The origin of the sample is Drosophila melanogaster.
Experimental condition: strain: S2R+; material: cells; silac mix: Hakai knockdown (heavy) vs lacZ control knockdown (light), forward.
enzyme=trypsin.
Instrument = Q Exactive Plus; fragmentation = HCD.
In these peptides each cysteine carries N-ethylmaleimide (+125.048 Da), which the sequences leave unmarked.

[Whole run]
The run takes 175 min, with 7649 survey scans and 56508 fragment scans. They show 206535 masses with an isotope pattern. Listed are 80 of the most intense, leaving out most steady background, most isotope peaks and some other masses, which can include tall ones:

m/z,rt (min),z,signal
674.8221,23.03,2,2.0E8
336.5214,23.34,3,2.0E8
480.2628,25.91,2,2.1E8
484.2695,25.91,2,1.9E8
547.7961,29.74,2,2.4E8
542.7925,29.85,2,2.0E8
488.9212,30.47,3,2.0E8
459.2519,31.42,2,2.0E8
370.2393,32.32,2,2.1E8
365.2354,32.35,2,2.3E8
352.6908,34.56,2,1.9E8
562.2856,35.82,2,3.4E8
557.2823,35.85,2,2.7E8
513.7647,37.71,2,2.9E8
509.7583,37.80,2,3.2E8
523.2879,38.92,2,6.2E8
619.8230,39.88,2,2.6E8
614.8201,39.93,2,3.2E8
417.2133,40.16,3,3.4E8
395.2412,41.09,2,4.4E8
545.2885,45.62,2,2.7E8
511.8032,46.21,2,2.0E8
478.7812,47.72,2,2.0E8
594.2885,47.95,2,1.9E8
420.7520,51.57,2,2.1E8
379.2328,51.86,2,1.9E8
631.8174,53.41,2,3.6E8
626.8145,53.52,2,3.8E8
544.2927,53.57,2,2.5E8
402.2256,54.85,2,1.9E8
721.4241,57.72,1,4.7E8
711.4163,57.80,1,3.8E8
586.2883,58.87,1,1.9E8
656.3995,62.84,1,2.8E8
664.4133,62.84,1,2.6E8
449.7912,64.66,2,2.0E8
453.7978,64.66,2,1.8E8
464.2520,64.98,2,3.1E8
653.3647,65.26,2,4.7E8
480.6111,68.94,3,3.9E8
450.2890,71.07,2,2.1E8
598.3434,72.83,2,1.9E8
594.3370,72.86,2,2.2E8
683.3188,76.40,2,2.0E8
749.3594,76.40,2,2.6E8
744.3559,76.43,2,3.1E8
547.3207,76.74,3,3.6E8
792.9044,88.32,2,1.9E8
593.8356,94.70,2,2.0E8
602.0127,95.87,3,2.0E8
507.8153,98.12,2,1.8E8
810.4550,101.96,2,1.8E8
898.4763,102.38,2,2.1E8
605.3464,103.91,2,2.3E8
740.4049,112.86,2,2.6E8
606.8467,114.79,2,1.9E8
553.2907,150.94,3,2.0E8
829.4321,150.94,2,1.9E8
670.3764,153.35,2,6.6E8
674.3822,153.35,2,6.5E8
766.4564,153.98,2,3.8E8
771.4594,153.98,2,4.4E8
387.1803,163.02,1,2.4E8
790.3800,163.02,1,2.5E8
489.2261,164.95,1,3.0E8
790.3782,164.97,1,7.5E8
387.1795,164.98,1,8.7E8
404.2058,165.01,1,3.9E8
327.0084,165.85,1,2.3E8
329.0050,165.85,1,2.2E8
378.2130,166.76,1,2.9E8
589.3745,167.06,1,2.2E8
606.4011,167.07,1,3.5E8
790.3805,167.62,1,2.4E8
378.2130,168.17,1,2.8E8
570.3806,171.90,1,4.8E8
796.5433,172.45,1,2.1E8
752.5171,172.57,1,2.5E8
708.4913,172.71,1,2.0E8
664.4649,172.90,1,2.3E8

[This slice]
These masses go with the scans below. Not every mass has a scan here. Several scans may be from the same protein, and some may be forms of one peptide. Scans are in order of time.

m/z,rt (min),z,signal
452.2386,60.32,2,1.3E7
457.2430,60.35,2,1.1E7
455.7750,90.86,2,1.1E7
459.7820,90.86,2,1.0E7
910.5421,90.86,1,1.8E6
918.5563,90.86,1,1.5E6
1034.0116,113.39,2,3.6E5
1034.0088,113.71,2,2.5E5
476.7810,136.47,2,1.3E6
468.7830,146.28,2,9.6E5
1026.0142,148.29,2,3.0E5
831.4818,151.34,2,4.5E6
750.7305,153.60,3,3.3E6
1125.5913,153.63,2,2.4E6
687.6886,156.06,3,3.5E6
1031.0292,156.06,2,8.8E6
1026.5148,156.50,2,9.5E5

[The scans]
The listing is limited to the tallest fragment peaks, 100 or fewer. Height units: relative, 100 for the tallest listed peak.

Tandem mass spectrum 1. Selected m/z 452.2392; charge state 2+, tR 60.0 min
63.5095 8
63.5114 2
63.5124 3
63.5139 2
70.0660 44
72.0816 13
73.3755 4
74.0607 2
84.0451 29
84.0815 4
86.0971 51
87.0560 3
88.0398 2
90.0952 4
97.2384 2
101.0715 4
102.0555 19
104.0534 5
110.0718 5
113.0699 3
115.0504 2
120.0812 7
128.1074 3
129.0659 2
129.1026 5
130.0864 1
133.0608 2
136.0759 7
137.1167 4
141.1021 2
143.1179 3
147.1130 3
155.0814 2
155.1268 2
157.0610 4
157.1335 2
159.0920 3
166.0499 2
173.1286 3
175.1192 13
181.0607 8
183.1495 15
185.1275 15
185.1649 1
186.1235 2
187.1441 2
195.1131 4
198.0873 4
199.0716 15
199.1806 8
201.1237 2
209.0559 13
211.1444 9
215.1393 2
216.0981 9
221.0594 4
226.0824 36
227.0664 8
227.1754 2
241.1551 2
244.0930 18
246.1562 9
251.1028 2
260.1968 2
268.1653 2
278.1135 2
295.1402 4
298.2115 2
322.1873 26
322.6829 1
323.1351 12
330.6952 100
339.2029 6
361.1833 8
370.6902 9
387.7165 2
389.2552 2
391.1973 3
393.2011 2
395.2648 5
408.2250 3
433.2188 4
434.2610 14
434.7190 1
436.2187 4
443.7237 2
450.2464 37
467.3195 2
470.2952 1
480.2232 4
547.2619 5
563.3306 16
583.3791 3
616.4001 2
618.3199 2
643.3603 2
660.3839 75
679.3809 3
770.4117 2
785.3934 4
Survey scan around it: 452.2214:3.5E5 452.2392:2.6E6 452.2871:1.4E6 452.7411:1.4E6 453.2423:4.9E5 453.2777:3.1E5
Rank 1: ENPLQFR
Est. probability: 0.99
Other candidates: none close
Annotation:
175.1192  y1
322.1873  y2
450.2464  y3
563.3306  y4
660.3839  y5
330.6952  y5²⁺
387.7165  y6²⁺
244.0930  b2
433.2188  y3-NH3
643.3603  y5-NH3
226.0824  b2-H2O
227.0664  b2-NH3
323.1351  b3-H2O
436.2187  b4-H2O
102.0555  a1
216.0981  a2
443.7237  parent-NH3²⁺
183.1495  PL-CO internal
211.1444  PL internal
339.2029  PLQ internal
70.0660  imm(P)
84.0451  imm(E-H2O)
86.0971  imm(L/I)
87.0560  imm(N)
101.0715  imm(Q)
120.0812  imm(F)

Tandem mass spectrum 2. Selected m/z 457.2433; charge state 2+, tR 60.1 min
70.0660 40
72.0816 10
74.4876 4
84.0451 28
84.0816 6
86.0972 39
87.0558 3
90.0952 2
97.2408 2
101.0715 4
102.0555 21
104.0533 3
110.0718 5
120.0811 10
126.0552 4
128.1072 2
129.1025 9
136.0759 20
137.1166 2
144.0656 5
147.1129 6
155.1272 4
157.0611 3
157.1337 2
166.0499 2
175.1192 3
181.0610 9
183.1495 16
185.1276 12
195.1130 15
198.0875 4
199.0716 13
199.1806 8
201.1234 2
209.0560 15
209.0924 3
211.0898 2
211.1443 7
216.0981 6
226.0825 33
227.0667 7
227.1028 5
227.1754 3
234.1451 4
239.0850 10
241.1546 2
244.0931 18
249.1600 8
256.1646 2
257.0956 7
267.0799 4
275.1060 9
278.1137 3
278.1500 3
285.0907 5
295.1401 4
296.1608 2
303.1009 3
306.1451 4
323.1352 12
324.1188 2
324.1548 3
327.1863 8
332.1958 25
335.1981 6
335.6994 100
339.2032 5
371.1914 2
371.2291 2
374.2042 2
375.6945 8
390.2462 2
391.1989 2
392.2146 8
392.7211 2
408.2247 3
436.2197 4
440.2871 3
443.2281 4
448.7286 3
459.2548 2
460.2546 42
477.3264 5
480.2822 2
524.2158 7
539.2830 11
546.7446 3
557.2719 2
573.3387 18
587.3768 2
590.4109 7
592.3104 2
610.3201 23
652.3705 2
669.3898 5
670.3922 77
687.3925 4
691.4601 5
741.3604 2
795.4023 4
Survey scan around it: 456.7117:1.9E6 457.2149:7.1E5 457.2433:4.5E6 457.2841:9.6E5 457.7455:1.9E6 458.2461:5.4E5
Compared with scan 1, this peptide measures about 10.01 Da heavier. Recurring here: that scan's b2. Shifted by that mass: that scan's y1 to 185.1276, y2 to 332.1958, y3 to 460.2546, y4 to 573.3387, y5 to 670.3922.
Rank 1: ENPLQFR[+10.0083]
Est. probability: 0.99
Other candidates: none close
Annotation:
185.1276  y1
332.1958  y2
460.2546  y3
573.3387  y4
670.3922  y5
335.6994  y5²⁺
392.7211  y6²⁺
244.0931  b2
443.2281  y3-NH3
327.1863  y5-NH3²⁺
226.0825  b2-H2O
227.0667  b2-NH3
323.1352  b3-H2O
324.1188  b3-NH3
436.2197  b4-H2O
102.0555  a1
216.0981  a2
448.7286  parent-NH3²⁺
183.1495  PL-CO internal
211.1443  PL internal
339.2032  PLQ internal
70.0660  imm(P)
84.0451  imm(E-H2O)
86.0972  imm(L/I)
87.0558  imm(N)
101.0715  imm(Q)
120.0811  imm(F)

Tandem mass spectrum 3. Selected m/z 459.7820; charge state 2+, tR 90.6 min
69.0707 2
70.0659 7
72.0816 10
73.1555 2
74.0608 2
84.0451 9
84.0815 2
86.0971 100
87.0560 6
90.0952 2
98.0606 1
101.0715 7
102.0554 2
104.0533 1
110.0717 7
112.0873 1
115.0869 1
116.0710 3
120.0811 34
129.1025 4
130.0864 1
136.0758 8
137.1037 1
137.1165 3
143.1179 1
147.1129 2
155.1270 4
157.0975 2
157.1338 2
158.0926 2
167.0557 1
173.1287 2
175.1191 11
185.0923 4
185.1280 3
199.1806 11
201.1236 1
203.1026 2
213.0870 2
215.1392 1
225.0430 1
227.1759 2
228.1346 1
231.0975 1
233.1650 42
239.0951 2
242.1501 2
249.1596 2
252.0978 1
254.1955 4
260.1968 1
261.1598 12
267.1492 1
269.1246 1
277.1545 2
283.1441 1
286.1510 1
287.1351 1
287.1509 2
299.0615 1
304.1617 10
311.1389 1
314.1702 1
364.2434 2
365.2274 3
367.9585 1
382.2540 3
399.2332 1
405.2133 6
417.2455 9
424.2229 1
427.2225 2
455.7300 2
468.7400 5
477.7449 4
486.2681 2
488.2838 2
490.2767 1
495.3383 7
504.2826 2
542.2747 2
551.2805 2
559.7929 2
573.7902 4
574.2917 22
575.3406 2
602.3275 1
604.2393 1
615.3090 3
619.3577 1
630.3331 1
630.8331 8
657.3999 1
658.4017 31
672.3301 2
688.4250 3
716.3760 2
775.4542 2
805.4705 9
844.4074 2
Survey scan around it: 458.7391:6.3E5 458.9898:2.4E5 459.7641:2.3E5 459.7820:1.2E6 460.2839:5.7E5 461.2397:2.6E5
Rank 1: LFYLQVK[+8.0142]
Est. probability: 0.99
Other candidates: none close
Annotation:
155.1270  y1
254.1955  y2
382.2540  y3
495.3383  y4
658.4017  y5
805.4705  y6
261.1598  b2
424.2229  b3
137.1165  y1-H2O
364.2434  y3-H2O
365.2274  y3-NH3
233.1650  a2
228.1346  QV internal
242.1501  LQ internal
249.1596  YL-CO internal
277.1545  YL internal
283.1441  FY-CO internal
311.1389  FY internal
405.2133  YLQ internal
504.2826  YLQV internal
72.0816  imm(V)
84.0451  imm(Q-NH3)
86.0971  imm(L/I)
101.0715  imm(Q)
120.0811  imm(F)
136.0758  imm(Y)

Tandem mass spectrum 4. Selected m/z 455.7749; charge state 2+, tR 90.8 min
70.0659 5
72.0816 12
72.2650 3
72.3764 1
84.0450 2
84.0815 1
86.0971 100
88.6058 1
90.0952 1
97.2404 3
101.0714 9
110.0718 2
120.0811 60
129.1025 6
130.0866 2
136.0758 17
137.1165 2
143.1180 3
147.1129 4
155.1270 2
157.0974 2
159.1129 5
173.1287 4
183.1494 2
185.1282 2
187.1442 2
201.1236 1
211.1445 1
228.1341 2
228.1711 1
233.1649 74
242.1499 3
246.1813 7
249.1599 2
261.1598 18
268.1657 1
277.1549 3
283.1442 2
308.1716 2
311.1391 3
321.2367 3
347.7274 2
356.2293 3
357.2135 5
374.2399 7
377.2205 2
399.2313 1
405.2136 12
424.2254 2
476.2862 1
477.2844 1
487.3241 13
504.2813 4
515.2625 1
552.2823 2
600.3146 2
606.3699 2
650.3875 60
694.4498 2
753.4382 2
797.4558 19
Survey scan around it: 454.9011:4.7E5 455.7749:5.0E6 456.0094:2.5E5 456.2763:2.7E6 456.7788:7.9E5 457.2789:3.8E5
Against scan 3, the neutral mass is about 8.01 Da lighter. The peaks in common include that scan's b2 and b3. Shifted by that mass: scan 3's y1 to 147.1129, y2 to 246.1813, y3 to 374.2399, y4 to 487.3241, y5 to 650.3875.
Rank 1: LFYLQVK
Est. probability: 0.99
Other candidates: none close
Annotation:
147.1129  y1
246.1813  y2
374.2399  y3
487.3241  y4
650.3875  y5
797.4558  y6
399.2313  y6²⁺
261.1598  b2
424.2254  b3
129.1025  y1-H2O
130.0866  y1-NH3
228.1711  y2-H2O
356.2293  y3-H2O
357.2135  y3-NH3
233.1649  a2
228.1341  QV internal
242.1499  LQ internal
249.1599  YL-CO internal
277.1549  YL internal
283.1442  FY-CO internal
311.1391  FY internal
405.2136  YLQ internal
504.2813  YLQV internal
552.2823  FYLQ internal
72.0816  imm(V)
84.0450  imm(Q-NH3)
84.0815  imm(K-NH3)
86.0971  imm(L/I)
101.0714  imm(Q)
120.0811  imm(F)
136.0758  imm(Y)

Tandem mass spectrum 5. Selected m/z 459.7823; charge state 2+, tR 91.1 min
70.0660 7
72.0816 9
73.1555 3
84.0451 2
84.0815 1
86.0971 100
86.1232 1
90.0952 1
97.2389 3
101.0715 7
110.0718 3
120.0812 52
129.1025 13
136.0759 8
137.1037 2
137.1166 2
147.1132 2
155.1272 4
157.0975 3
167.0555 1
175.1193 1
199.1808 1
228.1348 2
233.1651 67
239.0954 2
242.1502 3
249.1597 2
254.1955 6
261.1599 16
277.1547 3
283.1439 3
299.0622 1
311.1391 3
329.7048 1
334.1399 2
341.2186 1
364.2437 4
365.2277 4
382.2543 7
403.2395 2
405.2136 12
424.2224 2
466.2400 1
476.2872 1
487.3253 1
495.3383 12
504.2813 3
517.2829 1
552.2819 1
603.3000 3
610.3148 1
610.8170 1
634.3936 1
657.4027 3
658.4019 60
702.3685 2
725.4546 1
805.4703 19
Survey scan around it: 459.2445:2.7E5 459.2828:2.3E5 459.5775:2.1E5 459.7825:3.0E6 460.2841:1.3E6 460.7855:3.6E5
Same precursor as scan 3 and at about the same time. Recurring here: that scan's b2, b3, y1, y2, y3, y4, y5 and y6.
Rank 1: LFYLQVK[+8.0142]
Est. probability: 0.99
Other candidates: none close
Annotation:
155.1272  y1
254.1955  y2
382.2543  y3
495.3383  y4
658.4019  y5
329.7048  y5²⁺
805.4703  y6
403.2395  y6²⁺
261.1599  b2
424.2224  b3
137.1166  y1-H2O
364.2437  y3-H2O
365.2277  y3-NH3
233.1651  a2
228.1348  QV internal
242.1502  LQ internal
249.1597  YL-CO internal
277.1547  YL internal
283.1439  FY-CO internal
311.1391  FY internal
341.2186  LQV internal
405.2136  YLQ internal
504.2813  YLQV internal
552.2819  FYLQ internal
72.0816  imm(V)
84.0451  imm(Q-NH3)
86.0971  imm(L/I)
101.0715  imm(Q)
120.0812  imm(F)
136.0759  imm(Y)

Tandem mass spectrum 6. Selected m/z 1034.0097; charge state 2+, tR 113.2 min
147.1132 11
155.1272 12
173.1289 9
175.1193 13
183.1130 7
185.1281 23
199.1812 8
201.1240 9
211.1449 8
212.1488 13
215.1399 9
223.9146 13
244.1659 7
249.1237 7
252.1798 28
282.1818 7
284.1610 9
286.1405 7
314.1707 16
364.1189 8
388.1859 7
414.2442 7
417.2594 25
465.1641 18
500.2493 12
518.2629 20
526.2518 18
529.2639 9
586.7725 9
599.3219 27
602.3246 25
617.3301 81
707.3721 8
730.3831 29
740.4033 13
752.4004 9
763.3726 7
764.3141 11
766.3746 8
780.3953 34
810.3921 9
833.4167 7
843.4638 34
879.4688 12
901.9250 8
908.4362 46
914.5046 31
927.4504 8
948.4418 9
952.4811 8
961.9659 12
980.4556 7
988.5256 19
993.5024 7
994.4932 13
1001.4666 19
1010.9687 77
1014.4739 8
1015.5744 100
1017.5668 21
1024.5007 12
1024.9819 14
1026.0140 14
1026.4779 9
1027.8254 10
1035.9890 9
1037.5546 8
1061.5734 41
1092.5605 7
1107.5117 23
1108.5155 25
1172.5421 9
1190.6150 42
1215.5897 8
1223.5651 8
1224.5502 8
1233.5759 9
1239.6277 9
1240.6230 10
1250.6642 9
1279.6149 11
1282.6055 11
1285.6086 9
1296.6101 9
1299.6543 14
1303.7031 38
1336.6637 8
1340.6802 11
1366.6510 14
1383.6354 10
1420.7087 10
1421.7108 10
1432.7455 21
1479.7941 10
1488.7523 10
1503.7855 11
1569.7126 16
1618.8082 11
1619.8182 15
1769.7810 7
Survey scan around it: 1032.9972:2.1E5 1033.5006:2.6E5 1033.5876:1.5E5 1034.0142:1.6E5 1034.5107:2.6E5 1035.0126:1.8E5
Rank 1: VTTM[+15.9949]DAELEFAIQSTTTGK[+8.0142]
Est. probability: 0.99
Other candidates: none close
Annotation:
155.1272  y1
212.1488  y2
414.2442  y4
602.3246  y6
730.3831  y7
843.4638  y8
914.5046  y9
1061.5734  y10
1190.6150  y11
1303.7031  y12
1432.7455  y13
1503.7855  y14
752.4004  y14²⁺
1618.8082  y15
201.1240  b2
764.3141  b7
1224.5502  b11
183.1130  b2-H2O
284.1610  b3-H2O
173.1289  a2
314.1707  AEL internal
364.1189  TM[+15.9949]D internal
465.1641  TTM[+15.9949]D internal
1619.8182  y15 iso1

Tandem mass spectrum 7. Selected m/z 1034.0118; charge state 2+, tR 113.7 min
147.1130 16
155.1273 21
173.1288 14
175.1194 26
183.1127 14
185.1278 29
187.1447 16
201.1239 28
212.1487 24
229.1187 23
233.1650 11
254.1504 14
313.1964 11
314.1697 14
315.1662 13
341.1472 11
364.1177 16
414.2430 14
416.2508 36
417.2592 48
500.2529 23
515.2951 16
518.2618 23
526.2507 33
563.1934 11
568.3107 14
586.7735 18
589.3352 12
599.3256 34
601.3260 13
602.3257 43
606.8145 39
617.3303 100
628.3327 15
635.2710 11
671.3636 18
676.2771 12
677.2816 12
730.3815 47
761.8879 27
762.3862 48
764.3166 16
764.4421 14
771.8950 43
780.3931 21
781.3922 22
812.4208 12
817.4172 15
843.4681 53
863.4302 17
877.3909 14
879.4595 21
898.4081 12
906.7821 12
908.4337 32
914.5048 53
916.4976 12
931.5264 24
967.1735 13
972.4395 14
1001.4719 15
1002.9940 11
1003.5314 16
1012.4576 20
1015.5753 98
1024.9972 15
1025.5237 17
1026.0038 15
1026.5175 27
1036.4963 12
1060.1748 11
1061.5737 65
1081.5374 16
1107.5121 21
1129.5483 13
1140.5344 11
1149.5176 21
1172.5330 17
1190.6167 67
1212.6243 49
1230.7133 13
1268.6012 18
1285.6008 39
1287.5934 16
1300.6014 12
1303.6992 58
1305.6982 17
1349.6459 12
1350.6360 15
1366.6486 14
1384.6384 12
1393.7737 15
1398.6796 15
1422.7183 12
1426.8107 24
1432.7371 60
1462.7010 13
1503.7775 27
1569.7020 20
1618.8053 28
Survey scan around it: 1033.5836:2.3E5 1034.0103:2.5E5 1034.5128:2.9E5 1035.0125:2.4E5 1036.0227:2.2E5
The same precursor as scan 6. The peaks in common include that scan's y8, y9, y10, y11, y12, y13, y14 and y15.
Rank 1: VTTM[+15.9949]DAELEFAIQSTTTGK[+8.0142]
Est. probability: 0.99
Other candidates: none close
Annotation:
155.1273  y1
212.1487  y2
313.1964  y3
414.2430  y4
515.2951  y5
602.3257  y6
730.3815  y7
843.4681  y8
914.5048  y9
1061.5737  y10
1190.6167  y11
1303.6992  y12
1432.7371  y13
1503.7775  y14
1618.8053  y15
201.1239  b2
635.2710  b6
764.3166  b7
877.3909  b8
183.1127  b2-H2O
173.1288  a2
1024.9972  parent-H2O²⁺
314.1697  AEL internal
364.1177  TM[+15.9949]D internal

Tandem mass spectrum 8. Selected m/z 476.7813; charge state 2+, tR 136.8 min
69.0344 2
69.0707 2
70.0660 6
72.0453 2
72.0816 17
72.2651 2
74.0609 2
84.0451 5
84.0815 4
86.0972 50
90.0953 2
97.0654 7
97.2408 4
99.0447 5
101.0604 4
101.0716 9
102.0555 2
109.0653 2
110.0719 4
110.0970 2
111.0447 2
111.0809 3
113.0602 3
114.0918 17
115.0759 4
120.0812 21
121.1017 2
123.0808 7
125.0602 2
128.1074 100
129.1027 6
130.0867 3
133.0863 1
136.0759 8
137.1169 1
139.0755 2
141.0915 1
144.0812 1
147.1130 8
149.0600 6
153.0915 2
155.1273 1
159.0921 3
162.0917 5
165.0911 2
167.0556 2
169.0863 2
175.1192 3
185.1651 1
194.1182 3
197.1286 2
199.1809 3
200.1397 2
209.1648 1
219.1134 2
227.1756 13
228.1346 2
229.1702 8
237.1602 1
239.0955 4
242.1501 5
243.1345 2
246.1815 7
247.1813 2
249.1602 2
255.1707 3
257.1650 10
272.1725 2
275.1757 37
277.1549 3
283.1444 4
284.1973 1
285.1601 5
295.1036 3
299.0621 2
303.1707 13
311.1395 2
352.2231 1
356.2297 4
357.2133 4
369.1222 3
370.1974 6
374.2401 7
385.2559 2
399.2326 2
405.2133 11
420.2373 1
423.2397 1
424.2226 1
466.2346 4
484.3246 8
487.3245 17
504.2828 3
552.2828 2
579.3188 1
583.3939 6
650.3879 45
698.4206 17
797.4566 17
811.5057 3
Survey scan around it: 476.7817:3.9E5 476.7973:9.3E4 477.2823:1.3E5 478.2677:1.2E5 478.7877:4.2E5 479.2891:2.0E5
Against scan 4, the neutral mass is about 42.01 Da heavier. Recurring here: that scan's y1, y2, y3, y4, y5, y6 and y6²⁺. Shifted by that mass: that scan's b2 to 303.1707, b3 to 466.2346.
Rank 1: [+42.0106]-LFYLQVK
Est. probability: 0.80
Other candidates: none close
Annotation:
147.1130  y1
246.1815  y2
374.2401  y3
487.3245  y4
650.3879  y5
797.4566  y6
399.2326  y6²⁺
303.1707  b2
466.2346  b3
579.3188  b4
129.1027  y1-H2O
130.0867  y1-NH3
356.2297  y3-H2O
357.2133  y3-NH3
285.1601  b2-H2O
128.1074  a1
275.1757  a2
200.1397  QV-CO internal
228.1346  QV internal
242.1501  LQ internal
249.1602  YL-CO internal
277.1549  YL internal
283.1444  FY-CO internal
311.1395  FY internal
405.2133  YLQ internal
424.2226  FYL internal
504.2828  YLQV internal
552.2828  FYLQ internal
72.0816  imm(V)
84.0451  imm(Q-NH3)
84.0815  imm(K-NH3)
86.0972  imm(L/I)
101.0716  imm(Q)
120.0812  imm(F)
136.0759  imm(Y)

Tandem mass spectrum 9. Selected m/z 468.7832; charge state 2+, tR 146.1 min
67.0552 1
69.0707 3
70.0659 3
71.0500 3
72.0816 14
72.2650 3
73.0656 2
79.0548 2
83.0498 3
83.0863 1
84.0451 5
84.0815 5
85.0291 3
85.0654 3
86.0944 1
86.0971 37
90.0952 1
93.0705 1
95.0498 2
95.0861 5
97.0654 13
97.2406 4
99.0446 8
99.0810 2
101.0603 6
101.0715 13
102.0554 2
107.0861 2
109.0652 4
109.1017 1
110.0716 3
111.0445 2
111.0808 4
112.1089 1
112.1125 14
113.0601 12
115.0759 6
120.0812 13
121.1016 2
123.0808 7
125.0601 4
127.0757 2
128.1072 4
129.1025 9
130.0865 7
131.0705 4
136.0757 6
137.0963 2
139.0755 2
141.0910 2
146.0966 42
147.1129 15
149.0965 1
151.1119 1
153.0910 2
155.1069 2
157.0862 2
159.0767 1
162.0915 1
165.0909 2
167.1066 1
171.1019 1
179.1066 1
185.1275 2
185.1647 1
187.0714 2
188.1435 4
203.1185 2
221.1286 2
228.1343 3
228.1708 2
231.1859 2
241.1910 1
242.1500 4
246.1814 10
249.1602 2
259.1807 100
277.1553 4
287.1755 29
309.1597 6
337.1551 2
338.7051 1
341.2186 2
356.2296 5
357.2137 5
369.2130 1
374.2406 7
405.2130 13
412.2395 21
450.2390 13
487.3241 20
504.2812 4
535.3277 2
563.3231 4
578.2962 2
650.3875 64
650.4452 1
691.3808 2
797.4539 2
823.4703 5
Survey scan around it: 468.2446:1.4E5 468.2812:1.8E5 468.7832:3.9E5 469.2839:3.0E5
Relative to scan 4, this peptide measures about 26.02 Da heavier. The peaks in common include that scan's y1, y2, y3, y4, y5 and y6. Moved by the same mass: that scan's b2 to 287.1755, b3 to 450.2390.
Rank 1: [+26.0157]-LFYLQVK
Est. probability: 0.80
Other candidates: none close
Annotation:
147.1129  y1
246.1814  y2
374.2406  y3
487.3241  y4
650.3875  y5
797.4539  y6
287.1755  b2
450.2390  b3
563.3231  b4
691.3808  b5
129.1025  y1-H2O
130.0865  y1-NH3
228.1708  y2-H2O
356.2296  y3-H2O
357.2137  y3-NH3
112.1125  a1
259.1807  a2
535.3277  a4
228.1343  QV internal
242.1500  LQ internal
249.1602  YL-CO internal
277.1553  YL internal
341.2186  LQV internal
405.2130  YLQ internal
504.2812  YLQV internal
72.0816  imm(V)
84.0451  imm(Q-NH3)
84.0815  imm(K-NH3)
86.0971  imm(L/I)
101.0715  imm(Q)
120.0812  imm(F)
136.0757  imm(Y)

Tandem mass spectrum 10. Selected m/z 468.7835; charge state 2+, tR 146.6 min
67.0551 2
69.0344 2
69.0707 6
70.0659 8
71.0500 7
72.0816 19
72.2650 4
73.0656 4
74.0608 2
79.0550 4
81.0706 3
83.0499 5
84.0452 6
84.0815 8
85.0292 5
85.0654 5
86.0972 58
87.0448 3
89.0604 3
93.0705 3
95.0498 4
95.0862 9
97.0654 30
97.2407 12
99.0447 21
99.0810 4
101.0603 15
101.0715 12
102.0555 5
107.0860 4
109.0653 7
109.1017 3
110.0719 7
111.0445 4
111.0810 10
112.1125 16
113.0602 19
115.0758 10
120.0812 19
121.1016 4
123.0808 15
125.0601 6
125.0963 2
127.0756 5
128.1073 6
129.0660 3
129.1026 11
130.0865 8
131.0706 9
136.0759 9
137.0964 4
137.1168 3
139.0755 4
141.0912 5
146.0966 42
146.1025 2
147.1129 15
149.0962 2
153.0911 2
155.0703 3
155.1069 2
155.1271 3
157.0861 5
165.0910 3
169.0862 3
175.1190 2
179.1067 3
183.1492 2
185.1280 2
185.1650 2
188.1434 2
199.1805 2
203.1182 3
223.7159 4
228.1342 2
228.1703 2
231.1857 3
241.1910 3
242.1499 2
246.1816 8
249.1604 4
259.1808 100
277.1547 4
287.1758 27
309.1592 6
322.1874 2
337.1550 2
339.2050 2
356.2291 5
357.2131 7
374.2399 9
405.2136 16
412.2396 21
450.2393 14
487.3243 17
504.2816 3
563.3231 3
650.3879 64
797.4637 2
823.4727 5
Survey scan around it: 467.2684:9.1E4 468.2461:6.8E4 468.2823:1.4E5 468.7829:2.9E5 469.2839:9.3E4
Against scan 4, the neutral mass is about 26.02 Da heavier. Shared peaks include that scan's y1, y2, y3, y4, y5 and y6. Shifted by that mass: that scan's b2 to 287.1758, b3 to 450.2393.
Rank 1: [+26.0157]-LFYLQVK
Est. probability: 0.70
Other candidates: none close
Annotation:
147.1129  y1
246.1816  y2
374.2399  y3
487.3243  y4
650.3879  y5
797.4637  y6
287.1758  b2
450.2393  b3
563.3231  b4
129.1026  y1-H2O
130.0865  y1-NH3
228.1703  y2-H2O
356.2291  y3-H2O
357.2131  y3-NH3
112.1125  a1
259.1808  a2
228.1342  QV internal
242.1499  LQ internal
249.1604  YL-CO internal
277.1547  YL internal
405.2136  YLQ internal
504.2816  YLQV internal
72.0816  imm(V)
84.0452  imm(Q-NH3)
84.0815  imm(K-NH3)
86.0972  imm(L/I)
101.0715  imm(Q)
120.0812  imm(F)
136.0759  imm(Y)

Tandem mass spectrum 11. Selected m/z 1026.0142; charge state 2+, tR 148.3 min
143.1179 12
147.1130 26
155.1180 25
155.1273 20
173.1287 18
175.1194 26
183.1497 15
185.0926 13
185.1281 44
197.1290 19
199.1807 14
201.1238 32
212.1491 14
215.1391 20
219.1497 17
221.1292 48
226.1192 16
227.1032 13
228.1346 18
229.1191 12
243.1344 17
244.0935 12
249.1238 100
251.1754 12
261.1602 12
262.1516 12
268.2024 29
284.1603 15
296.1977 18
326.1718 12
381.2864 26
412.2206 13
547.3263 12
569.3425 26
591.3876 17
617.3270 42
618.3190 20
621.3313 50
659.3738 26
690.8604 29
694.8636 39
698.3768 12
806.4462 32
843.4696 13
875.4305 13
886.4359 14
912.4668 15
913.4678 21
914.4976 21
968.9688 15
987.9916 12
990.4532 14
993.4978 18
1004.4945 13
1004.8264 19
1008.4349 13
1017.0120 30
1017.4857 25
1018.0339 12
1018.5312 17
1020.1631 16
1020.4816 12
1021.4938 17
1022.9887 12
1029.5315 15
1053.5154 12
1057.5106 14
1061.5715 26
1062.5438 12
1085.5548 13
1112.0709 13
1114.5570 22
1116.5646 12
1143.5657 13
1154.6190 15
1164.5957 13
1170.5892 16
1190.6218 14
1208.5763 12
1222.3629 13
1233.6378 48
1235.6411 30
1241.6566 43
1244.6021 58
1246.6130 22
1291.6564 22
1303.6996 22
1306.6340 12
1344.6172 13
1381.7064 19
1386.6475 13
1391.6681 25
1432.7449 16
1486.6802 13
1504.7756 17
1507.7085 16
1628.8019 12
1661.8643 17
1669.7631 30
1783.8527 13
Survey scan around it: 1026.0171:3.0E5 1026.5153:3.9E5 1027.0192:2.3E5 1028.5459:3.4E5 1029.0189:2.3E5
Relative to scan 6, this peptide measures about 15.99 Da lighter. The peaks in common include scan 6's y1, y2, y8, y9, y10, y11, y12 and y13.
Rank 1: VTTMDAELEFAIQSTTTGK[+8.0142]
Est. probability: 0.90
Other candidates: none close
Annotation:
155.1273  y1
212.1491  y2
843.4696  y8
914.4976  y9
1061.5715  y10
1190.6218  y11
1303.6996  y12
1432.7449  y13
875.4305  y16²⁺
201.1238  b2
990.4532  b9
284.1603  b3-H2O
173.1287  a2
1017.0120  parent-H2O²⁺
1017.4857  parent-NH3²⁺

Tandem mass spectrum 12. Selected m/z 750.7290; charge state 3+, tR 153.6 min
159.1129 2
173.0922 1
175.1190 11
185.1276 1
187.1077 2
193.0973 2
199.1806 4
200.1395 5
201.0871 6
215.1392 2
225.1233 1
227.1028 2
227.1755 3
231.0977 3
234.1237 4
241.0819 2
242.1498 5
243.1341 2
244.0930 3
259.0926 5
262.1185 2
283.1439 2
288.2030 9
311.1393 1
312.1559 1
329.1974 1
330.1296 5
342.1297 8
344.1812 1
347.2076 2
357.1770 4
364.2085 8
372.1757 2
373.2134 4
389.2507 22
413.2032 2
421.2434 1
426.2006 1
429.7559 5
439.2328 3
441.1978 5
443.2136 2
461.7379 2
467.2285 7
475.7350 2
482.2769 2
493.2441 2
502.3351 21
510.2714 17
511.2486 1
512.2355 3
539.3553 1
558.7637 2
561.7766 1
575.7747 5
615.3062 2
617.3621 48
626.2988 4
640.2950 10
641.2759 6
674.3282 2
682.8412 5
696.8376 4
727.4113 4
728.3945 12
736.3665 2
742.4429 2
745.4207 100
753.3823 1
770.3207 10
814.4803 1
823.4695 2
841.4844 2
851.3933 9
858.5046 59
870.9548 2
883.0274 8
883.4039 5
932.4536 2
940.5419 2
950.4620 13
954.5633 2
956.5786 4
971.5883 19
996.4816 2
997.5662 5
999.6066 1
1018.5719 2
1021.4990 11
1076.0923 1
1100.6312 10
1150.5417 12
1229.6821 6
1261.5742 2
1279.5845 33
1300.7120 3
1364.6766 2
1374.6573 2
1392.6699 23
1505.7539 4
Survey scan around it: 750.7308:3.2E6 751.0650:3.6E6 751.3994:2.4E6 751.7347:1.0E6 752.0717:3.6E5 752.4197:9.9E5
Rank 1: AKFYPEDVAEELIQDITLR
Est. probability: 0.99
Other candidates: none close
Annotation:
175.1190  y1
288.2030  y2
389.2507  y3
502.3351  y4
617.3621  y5
745.4207  y6
373.2134  y6²⁺
858.5046  y7
429.7559  y7²⁺
971.5883  y8
1100.6312  y9
1229.6821  y10
1300.7120  y11
870.9548  y15²⁺
200.1395  b2
347.2076  b3
510.2714  b4
736.3665  b6
851.3933  b7
426.2006  b7²⁺
950.4620  b8
475.7350  b8²⁺
1021.4990  b9
511.2486  b9²⁺
1150.5417  b10
575.7747  b10²⁺
1279.5845  b11
640.2950  b11²⁺
1392.6699  b12
696.8376  b12²⁺
1505.7539  b13
753.3823  b13²⁺
727.4113  y6-H2O
728.3945  y6-NH3
364.2085  y6-H2O²⁺
841.4844  y7-NH3
421.2434  y7-NH3²⁺
954.5633  y8-NH3
329.1974  b3-H2O
493.2441  b4-NH3
932.4536  b8-H2O
1261.5742  b11-H2O
1374.6573  b12-H2O
482.2769  a4
1364.6766  a12
173.0922  AE-CO internal
199.1806  LI-CO internal
201.0871  AE internal
215.1392  IT internal
225.1233  EL-H2O internal
227.1028  PE internal
227.1755  LI internal
231.0977  EE-CO internal
241.0819  EE-H2O internal
242.1498  IQ internal
243.1341  EL internal
244.0930  QD internal
259.0926  EE internal
283.1439  FY-CO internal
311.1393  FY internal
330.1296  AEE internal
342.1297  PED internal
357.1770  IQD internal
372.1757  EEL internal
439.2328  KFY internal
441.1978  PEDV internal
443.2136  AEEL internal
512.2355  PEDVA internal
641.2759  PEDVAE internal

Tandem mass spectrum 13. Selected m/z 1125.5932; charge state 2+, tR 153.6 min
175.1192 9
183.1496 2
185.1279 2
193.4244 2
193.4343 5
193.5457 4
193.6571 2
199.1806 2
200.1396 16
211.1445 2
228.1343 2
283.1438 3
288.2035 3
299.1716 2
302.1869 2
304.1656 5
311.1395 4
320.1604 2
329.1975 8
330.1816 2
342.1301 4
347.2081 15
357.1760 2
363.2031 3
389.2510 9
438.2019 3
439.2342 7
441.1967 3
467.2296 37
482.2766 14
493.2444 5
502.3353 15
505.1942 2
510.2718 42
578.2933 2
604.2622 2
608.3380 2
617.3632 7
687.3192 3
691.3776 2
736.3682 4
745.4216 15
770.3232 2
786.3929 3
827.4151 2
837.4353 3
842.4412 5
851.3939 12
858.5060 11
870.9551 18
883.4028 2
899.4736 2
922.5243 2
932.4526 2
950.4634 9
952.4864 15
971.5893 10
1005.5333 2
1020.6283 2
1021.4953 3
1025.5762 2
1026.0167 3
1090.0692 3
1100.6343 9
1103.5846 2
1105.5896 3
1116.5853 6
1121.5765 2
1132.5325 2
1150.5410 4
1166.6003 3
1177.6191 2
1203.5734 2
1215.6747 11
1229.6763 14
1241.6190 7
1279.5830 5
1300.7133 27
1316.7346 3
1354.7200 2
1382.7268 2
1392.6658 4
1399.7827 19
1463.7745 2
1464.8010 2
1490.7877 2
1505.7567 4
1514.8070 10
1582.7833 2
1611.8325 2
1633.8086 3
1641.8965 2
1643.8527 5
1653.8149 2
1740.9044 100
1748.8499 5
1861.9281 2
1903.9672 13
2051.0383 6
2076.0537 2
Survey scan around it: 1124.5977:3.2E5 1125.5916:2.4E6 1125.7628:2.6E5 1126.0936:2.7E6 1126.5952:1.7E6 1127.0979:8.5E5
The same neutral mass as scan 12, at another charge and at about the same time. Shared peaks include scan 12's y5, y6, y7, y8, y9, y10, y11 and y15²⁺.
Rank 1: AKFYPEDVAEELIQDITLR
Est. probability: 0.99
Other candidates: none close
Annotation:
175.1192  y1
288.2035  y2
389.2510  y3
502.3353  y4
617.3632  y5
745.4216  y6
858.5060  y7
971.5893  y8
1100.6343  y9
1229.6763  y10
1300.7133  y11
1399.7827  y12
1514.8070  y13
1643.8527  y14
1740.9044  y15
870.9551  y15²⁺
1903.9672  y16
952.4864  y16²⁺
2051.0383  y17
1026.0167  y17²⁺
1090.0692  y18²⁺
200.1396  b2
347.2081  b3
510.2718  b4
736.3682  b6
851.3939  b7
950.4634  b8
1021.4953  b9
1150.5410  b10
1279.5830  b11
1392.6658  b12
1505.7567  b13
1633.8086  b14
1748.8499  b15
1861.9281  b16
2076.0537  b18
329.1975  b3-H2O
330.1816  b3-NH3
493.2444  b4-NH3
932.4526  b8-H2O
1132.5325  b10-H2O
482.2766  a4
1116.5853  parent-H2O²⁺
283.1438  FY-CO internal
311.1395  FY internal
342.1301  PED internal
357.1760  IQD internal
439.2342  KFY internal
441.1967  PEDV internal
505.1942  YPED internal

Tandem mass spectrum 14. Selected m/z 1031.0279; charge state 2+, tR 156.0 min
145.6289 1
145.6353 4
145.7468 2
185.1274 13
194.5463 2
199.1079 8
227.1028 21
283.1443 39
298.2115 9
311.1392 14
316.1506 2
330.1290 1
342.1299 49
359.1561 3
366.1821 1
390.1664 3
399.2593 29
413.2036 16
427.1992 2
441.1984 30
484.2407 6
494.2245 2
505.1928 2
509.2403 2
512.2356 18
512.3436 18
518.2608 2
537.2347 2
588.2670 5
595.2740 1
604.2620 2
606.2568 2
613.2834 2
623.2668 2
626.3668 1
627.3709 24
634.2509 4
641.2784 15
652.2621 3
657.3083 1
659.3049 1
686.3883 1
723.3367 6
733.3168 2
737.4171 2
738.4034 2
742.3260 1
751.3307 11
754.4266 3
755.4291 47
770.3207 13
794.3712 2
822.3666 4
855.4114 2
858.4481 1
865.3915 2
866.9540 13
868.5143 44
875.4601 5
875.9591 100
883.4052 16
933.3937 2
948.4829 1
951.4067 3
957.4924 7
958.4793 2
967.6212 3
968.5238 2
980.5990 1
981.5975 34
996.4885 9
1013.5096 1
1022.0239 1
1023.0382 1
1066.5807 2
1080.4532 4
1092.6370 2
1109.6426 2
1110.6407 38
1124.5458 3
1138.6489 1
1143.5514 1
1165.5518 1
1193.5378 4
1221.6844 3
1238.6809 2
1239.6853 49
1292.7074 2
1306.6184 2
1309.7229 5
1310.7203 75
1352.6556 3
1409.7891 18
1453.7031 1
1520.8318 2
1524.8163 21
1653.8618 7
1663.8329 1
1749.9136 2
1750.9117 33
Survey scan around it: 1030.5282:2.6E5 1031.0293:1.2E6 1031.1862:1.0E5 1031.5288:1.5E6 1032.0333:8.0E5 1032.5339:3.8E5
Rank 1: FYPEDVAEELIQDITLR[+10.0083]
Est. probability: 0.99
Other candidates: none close
Annotation:
185.1274  y1
298.2115  y2
399.2593  y3
512.3436  y4
627.3709  y5
755.4291  y6
868.5143  y7
981.5975  y8
1110.6407  y9
1239.6853  y10
1310.7203  y11
1409.7891  y12
1524.8163  y13
1653.8618  y14
1750.9117  y15
875.9591  y15²⁺
957.4924  y16²⁺
311.1392  b2
537.2347  b4
652.2621  b5
751.3307  b6
822.3666  b7
951.4067  b8
1080.4532  b9
1193.5378  b10
1306.6184  b11
737.4171  y6-H2O
738.4034  y6-NH3
1092.6370  y9-H2O
1292.7074  y11-H2O
866.9540  y15-H2O²⁺
948.4829  y16-H2O²⁺
634.2509  b5-H2O
733.3168  b6-H2O
933.3937  b8-H2O
283.1443  a2
509.2403  a4
723.3367  a6
794.3712  a7
1022.0239  parent-H2O²⁺
199.1079  PE-CO internal
227.1028  PE internal
330.1290  AEE internal
342.1299  PED internal
390.1664  YPE internal
441.1984  PEDV internal
505.1928  YPED internal
512.2356  PEDVA internal
641.2784  PEDVAE internal

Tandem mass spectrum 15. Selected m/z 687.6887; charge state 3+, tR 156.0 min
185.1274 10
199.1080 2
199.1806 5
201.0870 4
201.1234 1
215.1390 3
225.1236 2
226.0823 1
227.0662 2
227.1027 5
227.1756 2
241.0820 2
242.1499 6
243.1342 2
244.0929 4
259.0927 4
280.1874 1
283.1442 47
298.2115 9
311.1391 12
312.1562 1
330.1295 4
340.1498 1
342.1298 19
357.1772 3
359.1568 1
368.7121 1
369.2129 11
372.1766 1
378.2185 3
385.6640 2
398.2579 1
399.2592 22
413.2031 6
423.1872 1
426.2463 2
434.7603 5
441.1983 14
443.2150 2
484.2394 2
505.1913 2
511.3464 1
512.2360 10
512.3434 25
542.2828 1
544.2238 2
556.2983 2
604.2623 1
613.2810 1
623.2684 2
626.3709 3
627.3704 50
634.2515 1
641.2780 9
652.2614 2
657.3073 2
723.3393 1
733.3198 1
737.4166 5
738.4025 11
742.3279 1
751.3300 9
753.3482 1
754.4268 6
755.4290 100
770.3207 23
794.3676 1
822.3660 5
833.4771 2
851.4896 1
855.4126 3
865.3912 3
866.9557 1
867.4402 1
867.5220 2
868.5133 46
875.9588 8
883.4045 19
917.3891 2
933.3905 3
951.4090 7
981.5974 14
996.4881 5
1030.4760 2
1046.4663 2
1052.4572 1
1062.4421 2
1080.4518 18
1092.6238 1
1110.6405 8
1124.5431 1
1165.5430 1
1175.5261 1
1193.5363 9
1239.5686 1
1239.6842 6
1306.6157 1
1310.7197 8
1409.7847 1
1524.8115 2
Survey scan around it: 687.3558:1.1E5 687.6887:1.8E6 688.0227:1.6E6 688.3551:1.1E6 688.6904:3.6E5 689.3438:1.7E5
Same neutral mass as scan 14, at another charge and at about the same time. The peaks in common include that scan's y7, y8, y9, y10, y11, y12, y13 and y15²⁺.
Rank 1: FYPEDVAEELIQDITLR[+10.0083]
Est. probability: 0.99
Other candidates: none close
Annotation:
185.1274  y1
298.2115  y2
399.2592  y3
512.3434  y4
627.3704  y5
755.4290  y6
378.2185  y6²⁺
868.5133  y7
434.7603  y7²⁺
981.5974  y8
1110.6405  y9
1239.6842  y10
1310.7197  y11
1409.7847  y12
1524.8115  y13
875.9588  y15²⁺
311.1391  b2
652.2614  b5
751.3300  b6
822.3660  b7
951.4090  b8
1080.4518  b9
1193.5363  b10
1306.6157  b11
737.4166  y6-H2O
738.4025  y6-NH3
369.2129  y6-H2O²⁺
851.4896  y7-NH3
426.2463  y7-NH3²⁺
1092.6238  y9-H2O
866.9557  y15-H2O²⁺
867.4402  y15-NH3²⁺
634.2515  b5-H2O
733.3198  b6-H2O
933.3905  b8-H2O
1062.4421  b9-H2O
1175.5261  b10-H2O
283.1442  a2
723.3393  a6
794.3676  a7
1052.4572  a9
1165.5430  a10
199.1080  PE-CO internal
199.1806  LI-CO internal
201.0870  AE internal
215.1390  IT internal
225.1236  EL-H2O internal
227.1027  PE internal
227.1756  LI internal
241.0820  EE-H2O internal
242.1499  IQ internal
243.1342  EL internal
244.0929  QD internal
259.0927  EE internal
330.1295  AEE internal
342.1298  PED internal
357.1772  IQD internal
372.1766  EEL internal
441.1983  PEDV internal
443.2150  AEEL internal
505.1913  YPED internal
512.2360  PEDVA internal
641.2780  PEDVAE internal

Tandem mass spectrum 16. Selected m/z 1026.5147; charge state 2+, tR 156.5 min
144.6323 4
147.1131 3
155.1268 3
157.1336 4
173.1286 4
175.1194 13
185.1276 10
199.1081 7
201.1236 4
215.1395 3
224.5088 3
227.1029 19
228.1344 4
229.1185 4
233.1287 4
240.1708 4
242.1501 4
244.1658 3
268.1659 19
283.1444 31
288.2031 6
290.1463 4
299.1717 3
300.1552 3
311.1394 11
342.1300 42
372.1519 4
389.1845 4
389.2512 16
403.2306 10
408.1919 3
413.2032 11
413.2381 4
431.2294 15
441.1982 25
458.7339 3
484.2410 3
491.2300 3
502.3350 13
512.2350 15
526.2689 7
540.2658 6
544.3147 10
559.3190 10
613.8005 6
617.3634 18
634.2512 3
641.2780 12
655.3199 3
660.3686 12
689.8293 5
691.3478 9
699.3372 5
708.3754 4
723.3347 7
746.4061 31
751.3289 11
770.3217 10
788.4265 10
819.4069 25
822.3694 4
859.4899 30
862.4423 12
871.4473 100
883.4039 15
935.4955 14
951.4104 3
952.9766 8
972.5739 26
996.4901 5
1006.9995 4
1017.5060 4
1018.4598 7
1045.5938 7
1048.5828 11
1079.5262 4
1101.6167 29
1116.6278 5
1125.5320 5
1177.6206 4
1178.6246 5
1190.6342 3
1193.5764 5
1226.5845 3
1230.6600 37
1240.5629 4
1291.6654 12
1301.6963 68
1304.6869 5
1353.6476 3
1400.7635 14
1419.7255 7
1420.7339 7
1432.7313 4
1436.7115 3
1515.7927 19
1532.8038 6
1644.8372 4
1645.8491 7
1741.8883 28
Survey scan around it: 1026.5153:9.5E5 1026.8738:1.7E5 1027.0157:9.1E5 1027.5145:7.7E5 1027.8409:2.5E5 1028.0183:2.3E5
Against scan 14, the neutral mass is about 9.03 Da lighter. The peaks in common include scan 14's b2, b6, b7 and b8. Moved by the same mass: that scan's y6 to 746.4061, y7 to 859.4899, y8 to 972.5739, y9 to 1101.6167, y10 to 1230.6600.
Rank 1: FYPEDVAEELIQ[+0.9840]DITLR
Est. probability: 0.99
Other candidates: none close
Annotation:
175.1194  y1
288.2031  y2
389.2512  y3
502.3350  y4
617.3634  y5
746.4061  y6
859.4899  y7
972.5739  y8
1101.6167  y9
1230.6600  y10
1301.6963  y11
1400.7635  y12
1515.7927  y13
1644.8372  y14
1741.8883  y15
871.4473  y15²⁺
952.9766  y16²⁺
311.1394  b2
408.1919  b3
751.3289  b6
822.3694  b7
951.4104  b8
862.4423  y15-H2O²⁺
634.2512  b5-H2O
283.1444  a2
723.3347  a6
1017.5060  parent-H2O²⁺
199.1081  PE-CO internal
201.1236  DI-CO internal
215.1395  IT internal
227.1029  PE internal
229.1185  DI internal
300.1552  VAE internal
342.1300  PED internal
441.1982  PEDV internal
512.2350  PEDVA internal
641.2780  PEDVAE internal
1645.8491  y14 iso1

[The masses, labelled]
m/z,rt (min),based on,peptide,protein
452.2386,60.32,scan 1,ENPLQFR,Moe
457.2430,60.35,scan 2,ENPLQFR[+10.0083],Moe
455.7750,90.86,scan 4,LFYLQVK,Moe
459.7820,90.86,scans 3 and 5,LFYLQVK[+8.0142],Moe
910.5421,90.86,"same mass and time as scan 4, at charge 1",LFYLQVK,Moe
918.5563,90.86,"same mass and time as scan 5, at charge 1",LFYLQVK[+8.0142],Moe
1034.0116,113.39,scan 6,VTTM[+15.9949]DAELEFAIQSTTTGK[+8.0142],Moe
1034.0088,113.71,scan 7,VTTM[+15.9949]DAELEFAIQSTTTGK[+8.0142],Moe
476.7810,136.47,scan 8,[+42.0106]-LFYLQVK (uncertain),"Moe, if the peptide is right"
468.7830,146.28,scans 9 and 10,[+26.0157]-LFYLQVK (uncertain),"Moe, if the peptide is right"
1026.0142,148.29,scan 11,VTTMDAELEFAIQSTTTGK[+8.0142],Moe
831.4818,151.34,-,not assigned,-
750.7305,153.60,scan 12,AKFYPEDVAEELIQDITLR,Moe
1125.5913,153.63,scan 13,AKFYPEDVAEELIQDITLR,Moe
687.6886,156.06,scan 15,FYPEDVAEELIQDITLR[+10.0083],Moe
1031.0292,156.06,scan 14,FYPEDVAEELIQDITLR[+10.0083],Moe
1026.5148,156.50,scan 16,FYPEDVAEELIQ[+0.9840]DITLR,Moe

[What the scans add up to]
- Scans 1, 2, 3, 4, 5, 6, 7, 11, 12, 13, 14, 15 and 16: 5 peptides of Moesin/ezrin/radixin homolog 1 (Moe, P46150). These scans cover residues 10-28, 74-80 and 83-108 of its 578 residues. Scans 8, 9 and 10 may belong here too.